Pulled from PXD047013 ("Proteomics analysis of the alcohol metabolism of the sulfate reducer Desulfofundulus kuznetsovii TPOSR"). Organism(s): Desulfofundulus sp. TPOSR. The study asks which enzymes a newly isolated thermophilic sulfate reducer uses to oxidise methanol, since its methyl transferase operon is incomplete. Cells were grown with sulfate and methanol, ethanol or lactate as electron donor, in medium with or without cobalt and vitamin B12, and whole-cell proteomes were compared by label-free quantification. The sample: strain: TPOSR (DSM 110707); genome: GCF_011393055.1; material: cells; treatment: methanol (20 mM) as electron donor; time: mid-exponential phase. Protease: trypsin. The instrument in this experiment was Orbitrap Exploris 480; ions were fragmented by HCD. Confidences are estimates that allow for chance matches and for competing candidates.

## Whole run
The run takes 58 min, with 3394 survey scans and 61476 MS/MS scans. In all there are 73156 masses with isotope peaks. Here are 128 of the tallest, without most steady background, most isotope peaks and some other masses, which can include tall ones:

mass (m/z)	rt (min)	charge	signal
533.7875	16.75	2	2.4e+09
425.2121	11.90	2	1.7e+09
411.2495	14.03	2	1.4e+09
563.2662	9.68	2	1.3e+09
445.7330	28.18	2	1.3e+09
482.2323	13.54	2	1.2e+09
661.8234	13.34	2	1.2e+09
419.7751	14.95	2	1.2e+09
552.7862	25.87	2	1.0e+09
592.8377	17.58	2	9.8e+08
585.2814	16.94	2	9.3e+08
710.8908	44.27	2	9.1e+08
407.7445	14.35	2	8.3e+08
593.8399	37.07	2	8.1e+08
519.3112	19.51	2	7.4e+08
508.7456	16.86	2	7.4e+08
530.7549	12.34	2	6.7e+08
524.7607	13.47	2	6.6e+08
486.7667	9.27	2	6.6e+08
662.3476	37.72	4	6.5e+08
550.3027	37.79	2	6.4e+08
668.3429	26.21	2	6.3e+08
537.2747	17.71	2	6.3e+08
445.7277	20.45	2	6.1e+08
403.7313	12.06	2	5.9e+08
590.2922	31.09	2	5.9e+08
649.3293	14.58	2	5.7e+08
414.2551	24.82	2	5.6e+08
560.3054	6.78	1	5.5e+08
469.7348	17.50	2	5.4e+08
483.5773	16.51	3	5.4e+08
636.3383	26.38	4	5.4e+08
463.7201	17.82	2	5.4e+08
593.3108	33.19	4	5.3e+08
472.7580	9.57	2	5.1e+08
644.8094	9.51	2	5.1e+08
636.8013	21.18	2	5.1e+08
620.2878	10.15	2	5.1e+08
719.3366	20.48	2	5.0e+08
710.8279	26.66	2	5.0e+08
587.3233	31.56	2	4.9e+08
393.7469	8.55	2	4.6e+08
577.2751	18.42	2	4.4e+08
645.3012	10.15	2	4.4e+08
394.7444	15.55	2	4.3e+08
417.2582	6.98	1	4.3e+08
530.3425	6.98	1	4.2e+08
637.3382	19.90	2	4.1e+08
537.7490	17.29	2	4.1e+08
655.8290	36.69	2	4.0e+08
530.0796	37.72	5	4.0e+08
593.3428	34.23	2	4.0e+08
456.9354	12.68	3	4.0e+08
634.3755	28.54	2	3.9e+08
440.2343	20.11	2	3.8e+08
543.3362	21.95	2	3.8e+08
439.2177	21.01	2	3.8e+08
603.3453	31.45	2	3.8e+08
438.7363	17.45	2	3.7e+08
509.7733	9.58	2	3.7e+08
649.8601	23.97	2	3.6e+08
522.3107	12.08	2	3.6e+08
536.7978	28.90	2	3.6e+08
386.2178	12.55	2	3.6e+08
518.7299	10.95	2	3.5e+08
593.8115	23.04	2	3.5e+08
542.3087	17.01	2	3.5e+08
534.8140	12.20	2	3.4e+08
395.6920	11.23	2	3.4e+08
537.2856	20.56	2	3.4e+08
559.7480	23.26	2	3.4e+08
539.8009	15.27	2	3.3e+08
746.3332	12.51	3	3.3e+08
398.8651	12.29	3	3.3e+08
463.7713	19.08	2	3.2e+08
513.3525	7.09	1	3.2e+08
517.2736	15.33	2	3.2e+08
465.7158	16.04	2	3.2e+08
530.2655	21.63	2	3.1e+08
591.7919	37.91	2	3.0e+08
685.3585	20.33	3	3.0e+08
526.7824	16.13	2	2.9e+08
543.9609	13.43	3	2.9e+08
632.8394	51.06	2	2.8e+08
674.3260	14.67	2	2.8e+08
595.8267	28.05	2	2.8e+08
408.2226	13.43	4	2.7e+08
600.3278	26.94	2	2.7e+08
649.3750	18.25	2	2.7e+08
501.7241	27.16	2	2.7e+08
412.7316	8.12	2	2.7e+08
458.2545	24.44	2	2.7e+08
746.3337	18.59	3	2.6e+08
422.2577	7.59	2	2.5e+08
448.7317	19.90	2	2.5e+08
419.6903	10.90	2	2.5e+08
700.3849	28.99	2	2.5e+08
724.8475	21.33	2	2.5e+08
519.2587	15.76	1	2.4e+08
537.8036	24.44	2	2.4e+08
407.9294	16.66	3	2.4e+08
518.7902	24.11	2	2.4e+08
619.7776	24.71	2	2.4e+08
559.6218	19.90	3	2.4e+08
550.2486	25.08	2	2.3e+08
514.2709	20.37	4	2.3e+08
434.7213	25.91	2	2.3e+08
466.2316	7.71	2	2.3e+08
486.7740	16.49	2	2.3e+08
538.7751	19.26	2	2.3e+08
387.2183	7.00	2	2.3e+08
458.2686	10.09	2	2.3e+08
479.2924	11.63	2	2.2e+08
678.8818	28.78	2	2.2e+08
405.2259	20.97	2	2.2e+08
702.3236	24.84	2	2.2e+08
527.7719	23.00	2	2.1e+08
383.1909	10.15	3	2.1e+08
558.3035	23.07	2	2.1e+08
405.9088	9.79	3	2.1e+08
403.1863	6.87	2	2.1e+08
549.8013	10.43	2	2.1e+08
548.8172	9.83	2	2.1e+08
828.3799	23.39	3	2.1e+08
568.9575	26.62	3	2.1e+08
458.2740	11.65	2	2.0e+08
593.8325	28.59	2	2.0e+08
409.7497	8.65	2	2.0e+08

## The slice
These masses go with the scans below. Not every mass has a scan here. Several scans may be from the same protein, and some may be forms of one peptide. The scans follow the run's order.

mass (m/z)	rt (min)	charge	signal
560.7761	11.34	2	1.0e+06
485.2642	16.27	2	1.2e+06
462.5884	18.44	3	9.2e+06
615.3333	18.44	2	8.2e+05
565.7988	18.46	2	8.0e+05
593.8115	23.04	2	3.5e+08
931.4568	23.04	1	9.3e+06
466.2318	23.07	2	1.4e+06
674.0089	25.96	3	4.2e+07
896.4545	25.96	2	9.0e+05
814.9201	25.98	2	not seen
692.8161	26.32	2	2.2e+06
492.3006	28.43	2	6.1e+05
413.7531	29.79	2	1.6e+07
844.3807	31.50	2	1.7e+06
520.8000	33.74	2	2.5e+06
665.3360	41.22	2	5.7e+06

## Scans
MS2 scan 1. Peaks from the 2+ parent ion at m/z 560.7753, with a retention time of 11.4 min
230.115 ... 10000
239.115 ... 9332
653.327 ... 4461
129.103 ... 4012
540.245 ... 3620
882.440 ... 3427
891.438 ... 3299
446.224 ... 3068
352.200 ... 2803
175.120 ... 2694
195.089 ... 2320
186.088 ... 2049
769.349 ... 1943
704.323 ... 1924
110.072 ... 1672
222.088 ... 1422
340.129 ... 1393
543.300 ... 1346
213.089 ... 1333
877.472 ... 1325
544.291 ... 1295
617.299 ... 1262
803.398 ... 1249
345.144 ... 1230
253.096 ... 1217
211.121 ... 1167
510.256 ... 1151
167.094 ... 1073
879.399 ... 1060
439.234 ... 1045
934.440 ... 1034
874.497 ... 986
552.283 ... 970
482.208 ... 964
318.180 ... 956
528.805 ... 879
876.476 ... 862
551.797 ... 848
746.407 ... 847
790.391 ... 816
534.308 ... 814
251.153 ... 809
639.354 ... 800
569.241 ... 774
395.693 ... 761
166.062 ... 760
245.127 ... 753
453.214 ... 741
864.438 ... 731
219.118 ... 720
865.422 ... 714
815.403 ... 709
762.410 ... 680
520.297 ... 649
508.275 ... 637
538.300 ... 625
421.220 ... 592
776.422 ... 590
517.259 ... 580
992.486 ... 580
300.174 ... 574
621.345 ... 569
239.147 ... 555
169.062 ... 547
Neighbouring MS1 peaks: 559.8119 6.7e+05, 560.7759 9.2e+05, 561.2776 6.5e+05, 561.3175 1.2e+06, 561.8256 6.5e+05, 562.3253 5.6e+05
Ions assigned:
110.072	immonium H
211.121	a2
213.089	y2-H2O
239.115	b2
345.144	y3
352.200	b3
421.220	b4-H2O
439.234	b4
482.208	y4
510.256	y9++
534.308	b5-H2O
569.241	y5
621.345	b6-H2O
639.354	b6
769.349	y7
776.422	b7
864.438	y8-H2O
865.422	y8-NH3
882.440	y8
Best match: THLSLSHNPD
Match confidence: 0.99
Protein: Formate--tetrahydrofolate ligase (fhs, A0A1M6DXT7, Desulfofundulus thermosubterraneus)

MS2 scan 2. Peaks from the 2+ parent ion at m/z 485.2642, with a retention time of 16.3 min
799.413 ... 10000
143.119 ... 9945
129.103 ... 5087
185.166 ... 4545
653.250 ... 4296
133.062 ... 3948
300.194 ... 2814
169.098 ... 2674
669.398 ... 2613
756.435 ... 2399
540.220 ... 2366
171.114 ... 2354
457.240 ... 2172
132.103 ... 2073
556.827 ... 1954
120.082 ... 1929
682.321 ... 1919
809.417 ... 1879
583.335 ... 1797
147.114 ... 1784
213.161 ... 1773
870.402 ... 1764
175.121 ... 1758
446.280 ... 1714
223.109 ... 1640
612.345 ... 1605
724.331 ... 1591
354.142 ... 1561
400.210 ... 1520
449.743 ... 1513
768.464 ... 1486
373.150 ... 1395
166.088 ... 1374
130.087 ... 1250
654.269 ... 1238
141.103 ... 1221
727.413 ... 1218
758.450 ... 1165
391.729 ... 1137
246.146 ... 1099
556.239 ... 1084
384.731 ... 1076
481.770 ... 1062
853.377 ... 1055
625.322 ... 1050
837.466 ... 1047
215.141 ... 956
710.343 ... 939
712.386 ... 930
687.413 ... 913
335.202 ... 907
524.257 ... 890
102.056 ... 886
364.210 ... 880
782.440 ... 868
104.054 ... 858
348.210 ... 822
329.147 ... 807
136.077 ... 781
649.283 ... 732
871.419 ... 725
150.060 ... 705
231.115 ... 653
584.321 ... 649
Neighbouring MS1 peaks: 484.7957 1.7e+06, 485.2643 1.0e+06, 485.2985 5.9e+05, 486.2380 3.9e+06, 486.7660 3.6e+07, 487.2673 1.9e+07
Ions assigned:
102.056	immonium E
129.103	y1-H2O
130.087	y1-NH3
143.119	a2
147.114	y1
171.114	b2
354.142	SEH internal
400.210	y6++
446.280	y3
449.743	y7++
540.220	SEHW internal
583.335	y4
712.386	y5
799.413	y6
Best match: AVSEHWLK
Match confidence: 0.99
Protein: Formate--tetrahydrofolate ligase (fhs, A0A1M6DXT7, Desulfofundulus thermosubterraneus)

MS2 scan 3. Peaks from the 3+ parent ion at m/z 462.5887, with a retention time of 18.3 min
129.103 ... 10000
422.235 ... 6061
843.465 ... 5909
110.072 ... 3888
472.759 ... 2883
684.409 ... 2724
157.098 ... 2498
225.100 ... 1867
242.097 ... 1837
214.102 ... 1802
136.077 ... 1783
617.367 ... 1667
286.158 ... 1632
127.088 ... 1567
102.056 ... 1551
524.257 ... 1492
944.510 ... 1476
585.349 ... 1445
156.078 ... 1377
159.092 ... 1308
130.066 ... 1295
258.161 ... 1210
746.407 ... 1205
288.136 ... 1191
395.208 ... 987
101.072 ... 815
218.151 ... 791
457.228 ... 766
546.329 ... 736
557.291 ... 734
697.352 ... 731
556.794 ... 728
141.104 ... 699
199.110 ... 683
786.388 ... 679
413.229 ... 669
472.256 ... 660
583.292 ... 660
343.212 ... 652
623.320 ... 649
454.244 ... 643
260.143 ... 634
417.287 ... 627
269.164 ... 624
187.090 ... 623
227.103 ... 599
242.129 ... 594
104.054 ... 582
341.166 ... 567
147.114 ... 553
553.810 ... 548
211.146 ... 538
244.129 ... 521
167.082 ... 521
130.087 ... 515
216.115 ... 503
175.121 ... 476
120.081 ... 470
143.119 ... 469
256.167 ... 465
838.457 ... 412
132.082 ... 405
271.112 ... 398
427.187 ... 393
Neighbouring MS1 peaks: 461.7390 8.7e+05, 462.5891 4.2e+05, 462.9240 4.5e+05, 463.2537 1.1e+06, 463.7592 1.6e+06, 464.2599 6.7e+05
Ions assigned:
102.056	immonium E
129.103	a2
130.087	y1-NH3
147.114	y1
157.098	b2
159.092	immonium W
199.110	TP internal
218.151	y2
227.103	PE internal
256.167	b3
258.161	VW-CO internal
260.143	WT-CO internal
286.158	VW internal
288.136	WT internal
413.229	y8-H2O++
417.287	y4
422.235	y8++
427.187	PEAE internal
472.759	y9++
546.329	y5
556.794	y10-H2O++
557.291	y10-NH3++
617.367	y6
746.407	y7
843.465	y8
944.510	y9
Best match: GVVWTPEAEAKAK
Match confidence: 0.99
Protein: Formate--tetrahydrofolate ligase (fhs, A0A1M6DXT7, Desulfofundulus thermosubterraneus)

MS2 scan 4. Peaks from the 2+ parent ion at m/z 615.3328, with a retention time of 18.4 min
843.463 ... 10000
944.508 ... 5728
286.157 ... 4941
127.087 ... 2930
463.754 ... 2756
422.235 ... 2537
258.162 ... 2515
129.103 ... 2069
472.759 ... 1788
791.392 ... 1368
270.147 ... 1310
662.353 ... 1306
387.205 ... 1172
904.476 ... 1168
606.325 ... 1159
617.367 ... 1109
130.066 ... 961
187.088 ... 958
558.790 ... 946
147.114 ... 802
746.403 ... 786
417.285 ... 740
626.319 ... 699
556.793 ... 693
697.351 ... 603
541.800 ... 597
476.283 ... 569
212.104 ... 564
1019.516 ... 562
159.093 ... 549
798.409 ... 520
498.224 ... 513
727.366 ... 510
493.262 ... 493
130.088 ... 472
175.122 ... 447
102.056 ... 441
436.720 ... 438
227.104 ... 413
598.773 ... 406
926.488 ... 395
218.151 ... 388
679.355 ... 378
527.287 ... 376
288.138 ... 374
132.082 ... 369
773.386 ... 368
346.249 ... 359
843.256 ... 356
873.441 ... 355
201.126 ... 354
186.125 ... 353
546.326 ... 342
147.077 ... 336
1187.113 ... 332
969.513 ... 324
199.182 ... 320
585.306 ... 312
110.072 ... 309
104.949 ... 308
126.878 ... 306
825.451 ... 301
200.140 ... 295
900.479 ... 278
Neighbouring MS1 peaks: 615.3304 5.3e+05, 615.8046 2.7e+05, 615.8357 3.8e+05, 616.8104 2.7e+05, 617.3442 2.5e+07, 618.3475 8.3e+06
Compared with scan 3, the neutral mass is about 156.09 Da lighter. The two peak together, so the shorter may have broken off the longer in the ion source. Shared peaks include that scan's y4, y5, y6, y7, y8, y8++, y9 and y9++.
Ions assigned:
102.056	immonium E
129.103	y1-H2O
130.088	y1-NH3
147.114	y1
159.093	immonium W
200.140	y2-H2O
201.126	y2-NH3
218.151	y2
227.104	PE internal
258.162	a2
286.157	b2
288.138	WT internal
346.249	y3
387.205	b3
417.285	y4
422.235	y8++
463.754	y9-H2O++
472.759	y9++
498.224	PEAEA internal
546.326	y5
556.793	y10-H2O++
606.325	precursor-H2O++
617.367	y6
626.319	PEAEAK internal
746.403	y7
825.451	y8-H2O
843.463	y8
944.508	y9
Best match: VWTPEAEAKAK
Match confidence: 0.99
Protein: Formate--tetrahydrofolate ligase (fhs, A0A1M6DXT7, Desulfofundulus thermosubterraneus)

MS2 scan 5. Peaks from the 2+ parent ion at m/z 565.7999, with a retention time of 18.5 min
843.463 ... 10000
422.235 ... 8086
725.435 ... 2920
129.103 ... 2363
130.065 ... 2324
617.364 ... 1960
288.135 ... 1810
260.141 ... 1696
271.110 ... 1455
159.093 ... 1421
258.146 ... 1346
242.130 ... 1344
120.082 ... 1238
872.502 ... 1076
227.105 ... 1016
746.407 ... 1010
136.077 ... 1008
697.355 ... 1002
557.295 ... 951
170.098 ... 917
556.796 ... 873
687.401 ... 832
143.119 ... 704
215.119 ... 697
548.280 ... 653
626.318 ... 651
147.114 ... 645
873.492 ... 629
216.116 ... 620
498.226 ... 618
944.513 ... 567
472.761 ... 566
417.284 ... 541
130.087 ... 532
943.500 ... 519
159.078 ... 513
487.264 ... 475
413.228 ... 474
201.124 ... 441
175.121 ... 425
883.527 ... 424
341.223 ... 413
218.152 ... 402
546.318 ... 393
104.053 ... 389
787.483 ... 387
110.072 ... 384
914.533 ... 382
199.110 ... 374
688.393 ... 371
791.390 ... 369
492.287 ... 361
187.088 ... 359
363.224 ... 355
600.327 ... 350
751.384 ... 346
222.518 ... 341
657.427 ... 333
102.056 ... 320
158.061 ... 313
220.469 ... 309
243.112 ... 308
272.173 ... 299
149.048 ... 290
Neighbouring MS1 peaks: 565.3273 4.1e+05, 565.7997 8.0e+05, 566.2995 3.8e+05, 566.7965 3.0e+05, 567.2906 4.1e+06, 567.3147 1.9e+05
Compared with scan 4, this peptide measures about 99.07 Da lighter. The two peak together, so the shorter may have broken off the longer in the ion source. Recurring here: scan 4's y2, y4, y6, y7, y8, y8++, y9 and y9++. Moved by the same mass: scan 4's b3 to 288.135 (b2 here).
Ions assigned:
102.056	immonium E
129.103	y1-H2O
130.087	y1-NH3
147.114	y1
159.093	immonium W
199.110	TP internal
201.124	y2-NH3
218.152	y2
227.105	PE internal
260.141	a2
288.135	b2
413.228	y8-H2O++
417.284	y4
422.235	y8++
472.761	y9++
498.226	PEAEA internal
556.796	precursor-H2O++
557.295	precursor-NH3++
617.364	y6
626.318	PEAEAK internal
746.407	y7
843.463	y8
944.513	y9
Best match: WTPEAEAKAK
Match confidence: 0.99
Protein: Formate--tetrahydrofolate ligase (fhs, A0A1M6DXT7, Desulfofundulus thermosubterraneus)

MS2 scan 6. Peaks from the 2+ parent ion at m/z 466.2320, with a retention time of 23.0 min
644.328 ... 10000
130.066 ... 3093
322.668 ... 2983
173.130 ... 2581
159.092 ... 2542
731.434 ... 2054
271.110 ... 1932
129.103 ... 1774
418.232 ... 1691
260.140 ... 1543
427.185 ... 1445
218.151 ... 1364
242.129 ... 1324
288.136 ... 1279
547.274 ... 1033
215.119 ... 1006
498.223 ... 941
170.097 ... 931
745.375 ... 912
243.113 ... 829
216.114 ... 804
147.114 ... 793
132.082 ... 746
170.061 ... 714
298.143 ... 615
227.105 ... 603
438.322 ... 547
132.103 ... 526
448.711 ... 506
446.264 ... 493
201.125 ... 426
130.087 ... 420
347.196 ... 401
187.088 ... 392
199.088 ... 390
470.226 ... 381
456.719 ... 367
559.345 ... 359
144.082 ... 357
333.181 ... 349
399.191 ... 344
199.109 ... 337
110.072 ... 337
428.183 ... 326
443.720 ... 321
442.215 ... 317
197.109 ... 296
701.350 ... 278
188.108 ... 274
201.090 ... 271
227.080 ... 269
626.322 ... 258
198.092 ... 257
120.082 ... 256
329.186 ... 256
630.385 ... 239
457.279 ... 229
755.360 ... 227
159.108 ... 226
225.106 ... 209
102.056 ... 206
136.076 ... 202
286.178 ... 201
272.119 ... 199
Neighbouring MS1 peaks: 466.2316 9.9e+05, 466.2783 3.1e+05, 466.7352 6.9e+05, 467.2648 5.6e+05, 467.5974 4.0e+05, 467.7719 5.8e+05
Relative to scan 5, this peptide measures about 199.14 Da lighter. The peaks in common include scan 5's b2, y1 and y2. Shifted by that mass, divided by the ion's charge: scan 5's y6 to 418.232 (y4 here), y7 to 547.274 (y5 here), y8 to 644.328 (y6 here), y8++ to 322.668 (y6++ here), y9 to 745.375 (y7 here).
Ions assigned:
102.056	immonium E
129.103	y1-H2O
130.087	y1-NH3
147.114	y1
159.092	immonium W
199.109	TP internal
201.090	EA internal
201.125	y2-NH3
218.151	y2
227.105	PE internal
260.140	a2
288.136	b2
298.143	PEA internal
322.668	y6++
329.186	y3-H2O
347.196	y3
399.191	TPEA internal
418.232	y4
427.185	PEAE internal
498.223	PEAEA internal
547.274	y5
626.322	y6-H2O
644.328	y6
745.375	y7
Best match: WTPEAEAK
Match confidence: 0.99
Protein: Formate--tetrahydrofolate ligase (fhs, A0A1M6DXT7, Desulfofundulus thermosubterraneus)

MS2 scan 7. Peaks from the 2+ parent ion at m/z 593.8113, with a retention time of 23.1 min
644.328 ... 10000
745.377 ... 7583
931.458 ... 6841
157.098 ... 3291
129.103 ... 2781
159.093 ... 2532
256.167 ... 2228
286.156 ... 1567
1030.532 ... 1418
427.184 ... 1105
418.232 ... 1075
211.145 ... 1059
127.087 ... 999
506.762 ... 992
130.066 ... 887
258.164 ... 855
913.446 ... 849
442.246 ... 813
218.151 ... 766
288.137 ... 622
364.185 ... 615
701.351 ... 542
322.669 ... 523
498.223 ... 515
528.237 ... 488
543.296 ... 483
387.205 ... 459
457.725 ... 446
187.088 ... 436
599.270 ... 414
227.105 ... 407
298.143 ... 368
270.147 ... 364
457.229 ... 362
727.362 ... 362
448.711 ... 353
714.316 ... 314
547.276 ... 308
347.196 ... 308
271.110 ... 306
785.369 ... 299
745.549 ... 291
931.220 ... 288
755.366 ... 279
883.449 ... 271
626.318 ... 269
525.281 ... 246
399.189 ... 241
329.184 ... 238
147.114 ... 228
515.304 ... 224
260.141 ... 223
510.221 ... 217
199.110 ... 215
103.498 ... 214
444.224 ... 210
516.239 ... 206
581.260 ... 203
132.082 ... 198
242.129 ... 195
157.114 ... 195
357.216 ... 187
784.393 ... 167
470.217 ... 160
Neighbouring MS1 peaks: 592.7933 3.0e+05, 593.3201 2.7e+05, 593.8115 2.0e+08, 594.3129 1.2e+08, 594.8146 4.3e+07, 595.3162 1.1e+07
Relative to scan 3, this peptide measures about 199.14 Da lighter. Shared peaks include that scan's b2, b3, y1 and y2. Shifted by that mass, divided by the ion's charge: scan 3's y5 to 347.196 (y3 here), y6 to 418.232 (y4 here), y7 to 547.276 (y5 here), y8 to 644.328 (y6 here), y8++ to 322.669 (y6++ here).
Ions assigned:
129.103	a2
147.114	y1
157.098	b2
159.093	immonium W
199.110	TP internal
218.151	y2
227.105	PE internal
256.167	b3
258.164	VW-CO internal
260.141	WT-CO internal
286.156	VW internal
288.137	WT internal
298.143	PEA internal
322.669	y6++
329.184	y3-H2O
347.196	y3
364.185	y7-H2O++
387.205	VWT internal
399.189	TPEA internal
418.232	y4
427.184	PEAE internal
442.246	b4
457.229	y8-H2O++
498.223	PEAEA internal
506.762	y9-H2O++
515.304	a5
525.281	b5-H2O
543.296	b5
547.276	y5
626.318	y6-H2O
644.328	y6
727.362	y7-H2O
745.377	y7
913.446	y8-H2O
931.458	y8
1030.532	y9
Best match: GVVWTPEAEAK
Match confidence: 0.99
Protein: Formate--tetrahydrofolate ligase (fhs, A0A1M6DXT7, Desulfofundulus thermosubterraneus)

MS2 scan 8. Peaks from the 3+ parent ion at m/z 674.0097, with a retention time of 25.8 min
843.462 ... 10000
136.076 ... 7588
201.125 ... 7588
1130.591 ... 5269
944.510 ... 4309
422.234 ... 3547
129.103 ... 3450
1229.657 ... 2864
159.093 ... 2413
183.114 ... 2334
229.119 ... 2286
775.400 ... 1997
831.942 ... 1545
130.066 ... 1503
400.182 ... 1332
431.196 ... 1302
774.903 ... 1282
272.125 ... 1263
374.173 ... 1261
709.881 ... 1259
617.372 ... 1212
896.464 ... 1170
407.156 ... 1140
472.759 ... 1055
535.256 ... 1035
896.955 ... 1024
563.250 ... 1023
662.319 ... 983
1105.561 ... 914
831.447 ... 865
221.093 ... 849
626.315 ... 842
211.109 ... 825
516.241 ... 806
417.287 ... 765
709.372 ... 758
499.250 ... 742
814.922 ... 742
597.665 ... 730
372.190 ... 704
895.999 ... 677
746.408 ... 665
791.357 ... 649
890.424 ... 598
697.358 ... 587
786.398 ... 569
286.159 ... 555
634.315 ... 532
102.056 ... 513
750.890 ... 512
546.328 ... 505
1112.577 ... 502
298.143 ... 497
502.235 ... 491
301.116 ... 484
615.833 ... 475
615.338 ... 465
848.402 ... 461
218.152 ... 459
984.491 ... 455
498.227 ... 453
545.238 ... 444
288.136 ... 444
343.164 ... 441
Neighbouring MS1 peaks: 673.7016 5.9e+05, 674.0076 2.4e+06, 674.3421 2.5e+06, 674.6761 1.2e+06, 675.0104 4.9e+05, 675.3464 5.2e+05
Compared with scan 3, this peptide measures about 634.26 Da heavier. Recurring here: scan 3's y4, y5, y6, y7, y8, y8++, y9 and y9++. Moved by the same mass: that scan's b2 to 791.357 (b8 here), b3 to 890.424 (b9 here).
Ions assigned:
102.056	a1
129.103	y1-H2O
136.076	immonium Y
159.093	immonium W
201.125	a2
211.109	b2-H2O
218.152	y2
221.093	YG internal
229.119	b2
272.125	DGV internal
286.159	VW internal
288.136	WT internal
298.143	PEA internal
301.116	GADG internal
343.164	ADGV internal
374.173	b3-H2O
407.156	YGAD internal
417.287	y4
422.234	y8++
431.196	b4-H2O
472.759	y9++
502.235	b5-H2O
546.328	y5
615.338	y11++
617.372	y6
626.315	PEAEAK internal
746.408	y7
750.890	y14++
791.357	b8
814.922	y16++
843.462	y8
890.424	b9
896.464	y17++
944.510	y9
1112.577	y10-H2O
1130.591	y10
1229.657	y11
Best match: EVYGADGVVWTPEAEAKAK
Match confidence: 0.99
Protein: Formate--tetrahydrofolate ligase (fhs, A0A1M6DXT7, Desulfofundulus thermosubterraneus)

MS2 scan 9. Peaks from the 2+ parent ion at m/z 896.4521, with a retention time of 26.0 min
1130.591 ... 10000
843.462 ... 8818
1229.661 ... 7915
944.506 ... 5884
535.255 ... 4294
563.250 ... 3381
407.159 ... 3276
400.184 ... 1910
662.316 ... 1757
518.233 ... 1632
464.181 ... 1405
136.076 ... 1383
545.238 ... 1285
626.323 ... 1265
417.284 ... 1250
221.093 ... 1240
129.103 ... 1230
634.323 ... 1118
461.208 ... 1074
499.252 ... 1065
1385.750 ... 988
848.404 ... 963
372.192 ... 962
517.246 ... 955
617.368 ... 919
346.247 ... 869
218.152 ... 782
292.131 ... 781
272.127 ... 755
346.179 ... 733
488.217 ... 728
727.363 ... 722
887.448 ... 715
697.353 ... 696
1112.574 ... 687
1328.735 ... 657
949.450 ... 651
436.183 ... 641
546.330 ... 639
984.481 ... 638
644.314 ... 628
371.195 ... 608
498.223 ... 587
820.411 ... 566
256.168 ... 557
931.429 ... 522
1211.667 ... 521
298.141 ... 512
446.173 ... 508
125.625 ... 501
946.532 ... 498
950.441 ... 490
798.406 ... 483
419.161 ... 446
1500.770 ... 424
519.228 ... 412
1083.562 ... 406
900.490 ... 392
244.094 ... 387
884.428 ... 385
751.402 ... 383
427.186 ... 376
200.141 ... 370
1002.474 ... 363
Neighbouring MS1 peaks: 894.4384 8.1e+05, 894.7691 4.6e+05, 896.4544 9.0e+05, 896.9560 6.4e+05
Relative to scan 8, the neutral mass is about 228.12 Da lighter. The two peak together, so the shorter may have broken off the longer in the ion source. Recurring here: that scan's y2, y4, y5, y6, y8, y9, y10 and y11. Moved by the same mass: scan 8's b8 to 563.250 (b6 here), b9 to 662.316 (b7 here).
Ions assigned:
129.103	y1-H2O
136.076	immonium Y
200.141	y2-H2O
218.152	y2
221.093	b2
244.094	GAD internal
256.168	GVV internal
272.127	DGV internal
292.131	b3
298.141	PEA internal
346.247	y3
371.195	DGVV internal
407.159	b4
417.284	y4
427.186	PEAE internal
436.183	a5
446.173	b5-H2O
464.181	b5
498.223	PEAEA internal
535.255	a6
545.238	b6-H2O
546.330	y5
563.250	b6
617.368	y6
626.323	PEAEAK internal
634.323	a7
644.314	b7-H2O
662.316	b7
843.462	y8
848.404	b8
887.448	precursor-H2O++
931.429	b9-H2O
944.506	y9
949.450	b9
1112.574	y10-H2O
1130.591	y10
1229.661	y11
1328.735	y12
1385.750	y13
1500.770	y14
Best match: YGADGVVWTPEAEAKAK
Match confidence: 0.99
Protein: Formate--tetrahydrofolate ligase (fhs, A0A1M6DXT7, Desulfofundulus thermosubterraneus)

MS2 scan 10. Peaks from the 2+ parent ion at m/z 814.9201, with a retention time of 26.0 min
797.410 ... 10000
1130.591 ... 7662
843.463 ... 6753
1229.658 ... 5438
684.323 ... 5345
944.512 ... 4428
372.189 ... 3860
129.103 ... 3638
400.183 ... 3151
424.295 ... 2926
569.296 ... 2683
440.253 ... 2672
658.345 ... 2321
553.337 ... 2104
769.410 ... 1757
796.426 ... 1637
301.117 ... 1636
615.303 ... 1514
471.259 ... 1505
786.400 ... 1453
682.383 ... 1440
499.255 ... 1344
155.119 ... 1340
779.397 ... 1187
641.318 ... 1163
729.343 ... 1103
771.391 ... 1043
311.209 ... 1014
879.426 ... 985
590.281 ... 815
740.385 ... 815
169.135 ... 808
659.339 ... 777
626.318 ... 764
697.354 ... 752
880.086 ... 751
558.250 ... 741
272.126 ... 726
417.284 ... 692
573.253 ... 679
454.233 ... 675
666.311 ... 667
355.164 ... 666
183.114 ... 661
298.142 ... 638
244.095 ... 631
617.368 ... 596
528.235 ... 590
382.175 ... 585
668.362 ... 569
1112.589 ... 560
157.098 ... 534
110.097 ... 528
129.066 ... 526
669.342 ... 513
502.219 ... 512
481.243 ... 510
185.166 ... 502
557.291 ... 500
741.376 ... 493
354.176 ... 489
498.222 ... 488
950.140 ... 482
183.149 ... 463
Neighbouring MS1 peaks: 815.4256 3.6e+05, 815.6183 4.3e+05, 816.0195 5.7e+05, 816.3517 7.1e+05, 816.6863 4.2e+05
Compared with scan 9, the neutral mass is about 163.06 Da lighter. The peaks in common include that scan's y4, y6, y8, y9, y10 and y11. Moved by the same mass: that scan's b3 to 129.066 (b2 here), b4 to 244.095 (b3 here), b5 to 301.117 (b4 here), b6 to 400.183 (b5 here), b7 to 499.255 (b6 here).
Ions assigned:
129.066	b2
129.103	y1-H2O
244.095	b3
272.126	DGV internal
298.142	PEA internal
301.117	b4
372.189	a5
382.175	b5-H2O
400.183	b5
417.284	y4
471.259	a6
481.243	b6-H2O
498.222	PEAEA internal
499.255	b6
557.291	y10-NH3++
617.368	y6
626.318	PEAEAK internal
697.354	b14-H2O++
786.400	y15++
843.463	y8
944.512	y9
1112.589	y10-H2O
1130.591	y10
1229.658	y11
Best match: GADGVVWTPEAEAKAK
Match confidence: 0.99
Protein: Formate--tetrahydrofolate ligase (fhs, A0A1M6DXT7, Desulfofundulus thermosubterraneus)

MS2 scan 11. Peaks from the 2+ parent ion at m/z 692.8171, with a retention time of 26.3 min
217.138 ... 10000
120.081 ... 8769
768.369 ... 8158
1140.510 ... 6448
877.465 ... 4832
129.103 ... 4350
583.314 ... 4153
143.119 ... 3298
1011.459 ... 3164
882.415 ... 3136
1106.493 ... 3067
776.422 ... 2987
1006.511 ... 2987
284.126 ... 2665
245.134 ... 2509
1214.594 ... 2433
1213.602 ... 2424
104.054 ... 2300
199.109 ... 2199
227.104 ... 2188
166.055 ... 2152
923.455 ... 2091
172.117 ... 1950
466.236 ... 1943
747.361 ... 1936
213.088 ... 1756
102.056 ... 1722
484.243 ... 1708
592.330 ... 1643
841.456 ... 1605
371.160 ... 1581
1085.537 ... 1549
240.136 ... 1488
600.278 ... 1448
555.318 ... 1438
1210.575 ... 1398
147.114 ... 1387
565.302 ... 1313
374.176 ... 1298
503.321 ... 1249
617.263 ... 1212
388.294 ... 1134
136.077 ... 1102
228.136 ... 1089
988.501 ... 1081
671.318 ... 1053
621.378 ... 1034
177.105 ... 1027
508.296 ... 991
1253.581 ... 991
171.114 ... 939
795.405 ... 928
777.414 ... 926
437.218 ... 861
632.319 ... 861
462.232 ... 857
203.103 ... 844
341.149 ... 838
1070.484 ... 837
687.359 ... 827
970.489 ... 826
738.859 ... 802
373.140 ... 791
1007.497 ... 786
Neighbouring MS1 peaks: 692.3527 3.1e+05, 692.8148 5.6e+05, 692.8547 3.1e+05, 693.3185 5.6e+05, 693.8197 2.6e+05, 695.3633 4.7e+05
Ions assigned:
102.056	immonium E
104.054	immonium M
120.081	immonium F
136.077	immonium Y
217.138	a2
245.134	b2
341.149	ENP internal
373.140	EEN internal
374.176	b3
437.218	y3
600.278	y4
617.263	b5
671.318	y5
768.369	y6
882.415	y7
1011.459	y8
1140.510	y9
1253.581	y10
Best match: MIEENPAYRDF
Match confidence: 0.99
Protein: Formate--tetrahydrofolate ligase (fhs, A0A1M6DXT7, Desulfofundulus thermosubterraneus)

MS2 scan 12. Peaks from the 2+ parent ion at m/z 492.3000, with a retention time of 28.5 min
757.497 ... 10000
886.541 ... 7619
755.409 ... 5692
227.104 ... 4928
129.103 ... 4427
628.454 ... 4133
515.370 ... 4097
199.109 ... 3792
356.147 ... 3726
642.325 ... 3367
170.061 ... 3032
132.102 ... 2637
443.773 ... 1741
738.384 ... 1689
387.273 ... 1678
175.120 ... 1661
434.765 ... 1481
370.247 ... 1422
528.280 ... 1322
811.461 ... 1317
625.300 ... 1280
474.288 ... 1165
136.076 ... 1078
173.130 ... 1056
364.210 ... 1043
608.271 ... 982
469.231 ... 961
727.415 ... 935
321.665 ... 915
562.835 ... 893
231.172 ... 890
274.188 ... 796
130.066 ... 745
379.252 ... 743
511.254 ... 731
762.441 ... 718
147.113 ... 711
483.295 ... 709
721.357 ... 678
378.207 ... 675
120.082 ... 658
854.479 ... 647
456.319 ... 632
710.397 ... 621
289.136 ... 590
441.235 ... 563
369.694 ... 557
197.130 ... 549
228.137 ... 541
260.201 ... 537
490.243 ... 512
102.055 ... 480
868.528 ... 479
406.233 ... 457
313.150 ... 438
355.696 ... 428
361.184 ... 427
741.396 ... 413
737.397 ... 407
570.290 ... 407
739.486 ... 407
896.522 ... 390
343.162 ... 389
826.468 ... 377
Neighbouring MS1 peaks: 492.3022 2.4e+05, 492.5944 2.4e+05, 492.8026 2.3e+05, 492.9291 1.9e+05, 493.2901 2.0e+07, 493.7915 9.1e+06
Ions assigned:
102.055	immonium E
175.120	y1
199.109	a2
227.104	b2
274.188	y2
356.147	b3
370.247	y3-NH3
379.252	y6++
387.273	y3
434.765	y7-H2O++
441.235	a4
443.773	y7++
469.231	b4
483.295	precursor-H2O++
515.370	y4
628.454	y5
739.486	y6-H2O
757.497	y6
868.528	y7-H2O
886.541	y7
Best match: PEEIKLVR
Match confidence: 0.99
Protein: Formate--tetrahydrofolate ligase (fhs, A0A1M6DXT7, Desulfofundulus thermosubterraneus)

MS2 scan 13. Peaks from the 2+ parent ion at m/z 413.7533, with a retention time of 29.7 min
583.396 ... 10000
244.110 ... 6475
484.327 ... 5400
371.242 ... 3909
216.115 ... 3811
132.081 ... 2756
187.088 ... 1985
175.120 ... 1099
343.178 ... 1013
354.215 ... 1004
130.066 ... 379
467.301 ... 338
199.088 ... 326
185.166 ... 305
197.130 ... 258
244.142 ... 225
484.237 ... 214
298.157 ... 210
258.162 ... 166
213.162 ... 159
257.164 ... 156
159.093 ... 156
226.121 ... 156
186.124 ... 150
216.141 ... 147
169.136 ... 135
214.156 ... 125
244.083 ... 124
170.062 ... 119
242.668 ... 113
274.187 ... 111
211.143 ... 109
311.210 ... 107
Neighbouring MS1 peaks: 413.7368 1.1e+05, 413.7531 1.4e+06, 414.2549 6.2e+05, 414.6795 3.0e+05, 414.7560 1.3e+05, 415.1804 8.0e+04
Ions assigned:
159.093	immonium W
169.136	PV-CO internal
175.120	y1
185.166	VL-CO internal
197.130	PV internal
213.162	VL internal
216.115	a2
242.668	y4++
244.110	b2
257.164	y2-NH3
274.187	y2
343.178	b3
354.215	y3-NH3
371.242	y3
467.301	y4-NH3
484.327	y4
583.396	y5
Best match: GWVLPVR
Match confidence: 0.98
Protein: Formate--tetrahydrofolate ligase (fhs, A0A1M6DXT7, Desulfofundulus thermosubterraneus)

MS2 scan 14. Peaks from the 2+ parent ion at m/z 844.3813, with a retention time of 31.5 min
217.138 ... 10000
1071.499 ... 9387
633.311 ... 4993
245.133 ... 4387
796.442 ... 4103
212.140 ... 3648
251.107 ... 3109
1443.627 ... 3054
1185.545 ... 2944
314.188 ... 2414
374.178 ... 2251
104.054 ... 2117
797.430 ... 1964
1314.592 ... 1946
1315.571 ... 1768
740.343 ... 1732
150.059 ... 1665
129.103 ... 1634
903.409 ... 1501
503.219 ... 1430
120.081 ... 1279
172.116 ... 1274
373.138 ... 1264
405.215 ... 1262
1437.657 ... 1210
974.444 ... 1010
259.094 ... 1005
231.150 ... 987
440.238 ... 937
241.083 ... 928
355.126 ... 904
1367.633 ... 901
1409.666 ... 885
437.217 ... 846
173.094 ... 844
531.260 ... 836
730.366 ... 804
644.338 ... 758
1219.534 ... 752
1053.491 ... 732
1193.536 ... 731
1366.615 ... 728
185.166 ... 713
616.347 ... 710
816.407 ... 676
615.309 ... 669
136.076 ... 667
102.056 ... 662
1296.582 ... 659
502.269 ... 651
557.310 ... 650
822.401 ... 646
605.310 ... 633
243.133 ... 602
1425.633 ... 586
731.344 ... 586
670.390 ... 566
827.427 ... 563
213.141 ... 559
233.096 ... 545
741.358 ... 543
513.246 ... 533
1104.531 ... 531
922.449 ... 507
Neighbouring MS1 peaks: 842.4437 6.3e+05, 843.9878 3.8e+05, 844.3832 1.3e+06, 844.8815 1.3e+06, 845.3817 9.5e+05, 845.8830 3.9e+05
Relative to scan 11, the neutral mass is about 303.13 Da heavier. Recurring here: that scan's b2 and b3. Moved by the same mass: that scan's y3 to 740.343 (y6 here), y4 to 903.409 (y7 here), y5 to 974.444 (y8 here), y6 to 1071.499 (y9 here), y7 to 1185.545 (y10 here).
Ions assigned:
102.056	immonium E
104.054	immonium M
120.081	immonium F
136.076	immonium Y
150.059	y1
173.094	AT internal
217.138	a2
233.096	y2-H2O
241.083	EE-H2O internal
243.133	IE internal
245.133	b2
251.107	y2
259.094	EE internal
355.126	EEN-H2O internal
373.138	EEN internal
374.178	b3
503.219	b4
740.343	y6
903.409	y7
974.444	y8
1053.491	y9-H2O
1071.499	y9
1104.531	b9
1185.545	y10
1296.582	y11-H2O
1314.592	y11
1366.615	b11
1409.666	a12
1437.657	b12
1443.627	y12
Best match: MIEENPAYRDFATM
Match confidence: 0.99
Protein: Formate--tetrahydrofolate ligase (fhs, A0A1M6DXT7, Desulfofundulus thermosubterraneus)

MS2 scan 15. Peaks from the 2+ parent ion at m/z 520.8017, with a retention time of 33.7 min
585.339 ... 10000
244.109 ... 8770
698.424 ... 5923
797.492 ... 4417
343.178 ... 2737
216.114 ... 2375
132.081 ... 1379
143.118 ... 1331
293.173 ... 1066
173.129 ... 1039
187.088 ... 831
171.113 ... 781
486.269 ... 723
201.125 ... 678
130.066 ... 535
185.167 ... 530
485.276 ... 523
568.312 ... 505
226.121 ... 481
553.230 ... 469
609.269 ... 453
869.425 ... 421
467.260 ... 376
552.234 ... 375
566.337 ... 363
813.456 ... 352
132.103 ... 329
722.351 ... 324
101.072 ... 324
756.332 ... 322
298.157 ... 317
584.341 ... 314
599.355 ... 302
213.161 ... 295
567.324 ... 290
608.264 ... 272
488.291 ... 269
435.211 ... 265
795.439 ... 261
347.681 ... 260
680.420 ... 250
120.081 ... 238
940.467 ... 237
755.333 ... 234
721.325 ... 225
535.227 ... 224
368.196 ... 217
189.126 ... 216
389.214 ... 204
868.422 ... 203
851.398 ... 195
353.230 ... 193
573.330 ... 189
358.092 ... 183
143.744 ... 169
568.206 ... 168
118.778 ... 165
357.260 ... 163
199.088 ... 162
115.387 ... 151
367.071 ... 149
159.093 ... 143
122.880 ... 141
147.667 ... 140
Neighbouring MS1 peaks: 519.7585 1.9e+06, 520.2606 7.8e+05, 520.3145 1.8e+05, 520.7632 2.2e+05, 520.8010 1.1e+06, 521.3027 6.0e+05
Compared with scan 13, this peptide measures about 214.10 Da heavier. The peaks in common include that scan's b2 and b3. Shifted by that mass: that scan's y1 to 389.214 (y3 here), y3 to 585.339 (y5 here), y4 to 698.424 (y6 here), y5 to 797.492 (y7 here).
Ions assigned:
159.093	immonium W
185.167	VL-CO internal
213.161	VL internal
216.114	a2
244.109	b2
293.173	y5++
343.178	b3
353.230	PVR internal
389.214	y3
567.324	y5-H2O
568.312	y5-NH3
585.339	y5
698.424	y6
797.492	y7
Best match: GWVLPVRDV
Match confidence: 0.99
Protein: Formate--tetrahydrofolate ligase (fhs, A0A1M6DXT7, Desulfofundulus thermosubterraneus)

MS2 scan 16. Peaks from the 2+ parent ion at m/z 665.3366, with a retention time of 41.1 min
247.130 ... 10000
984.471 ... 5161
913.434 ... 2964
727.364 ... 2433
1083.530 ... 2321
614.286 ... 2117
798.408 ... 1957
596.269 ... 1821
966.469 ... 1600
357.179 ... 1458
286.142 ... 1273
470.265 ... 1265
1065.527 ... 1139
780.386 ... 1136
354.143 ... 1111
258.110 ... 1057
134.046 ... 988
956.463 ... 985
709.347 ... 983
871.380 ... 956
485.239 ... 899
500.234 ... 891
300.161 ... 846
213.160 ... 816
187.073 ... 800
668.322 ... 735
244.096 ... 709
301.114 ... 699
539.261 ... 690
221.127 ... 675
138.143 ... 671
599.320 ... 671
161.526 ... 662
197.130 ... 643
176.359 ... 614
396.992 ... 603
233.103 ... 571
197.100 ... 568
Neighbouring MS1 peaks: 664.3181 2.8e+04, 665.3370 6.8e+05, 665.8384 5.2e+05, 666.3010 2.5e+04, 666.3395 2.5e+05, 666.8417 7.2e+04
Ions assigned:
134.046	y1
187.073	GE internal
213.160	VI internal
244.096	b3
247.130	y2
258.110	EGA internal
286.142	DAV internal
301.114	b4
354.143	b5-H2O
357.179	ADAV internal
485.239	b6
596.269	b7-H2O
614.286	b7
709.347	b8-H2O
727.364	b8
780.386	b9-H2O
798.408	b9
913.434	b10
966.469	b11-H2O
984.471	b11
1065.527	b12-H2O
1083.530	b12
Best match: GGEGALELADAVID
Match confidence: 0.99
Protein: Formate--tetrahydrofolate ligase (fhs, A0A1M6DXT7, Desulfofundulus thermosubterraneus)

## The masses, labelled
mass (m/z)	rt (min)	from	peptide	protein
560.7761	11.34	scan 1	THLSLSHNPD	fhs
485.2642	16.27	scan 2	AVSEHWLK	fhs
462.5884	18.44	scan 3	GVVWTPEAEAKAK	fhs
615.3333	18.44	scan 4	VWTPEAEAKAK	fhs
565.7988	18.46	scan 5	WTPEAEAKAK	fhs
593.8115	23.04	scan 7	GVVWTPEAEAK	fhs
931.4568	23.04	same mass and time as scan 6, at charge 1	WTPEAEAK	fhs
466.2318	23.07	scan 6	WTPEAEAK	fhs
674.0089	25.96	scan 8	EVYGADGVVWTPEAEAKAK	fhs
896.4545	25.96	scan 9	YGADGVVWTPEAEAKAK	fhs
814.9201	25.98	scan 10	GADGVVWTPEAEAKAK	fhs
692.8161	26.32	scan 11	MIEENPAYRDF	fhs
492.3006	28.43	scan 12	PEEIKLVR	fhs
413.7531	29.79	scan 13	GWVLPVR	fhs
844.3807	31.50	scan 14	MIEENPAYRDFATM	fhs
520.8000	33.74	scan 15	GWVLPVRDV	fhs
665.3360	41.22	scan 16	GGEGALELADAVID	fhs

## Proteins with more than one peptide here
- Scans 1, 2, 3, 4, 5, 6, 7, 8, 9, 10, 11, 12, 13, 14, 15 and 16: 16 peptides of Formate--tetrahydrofolate ligase (fhs, A0A1M6DXT7, Desulfofundulus thermosubterraneus). These scans cover residues 415-422, 433-454, 482-514, 518-527 and 534-542 of its 586 residues.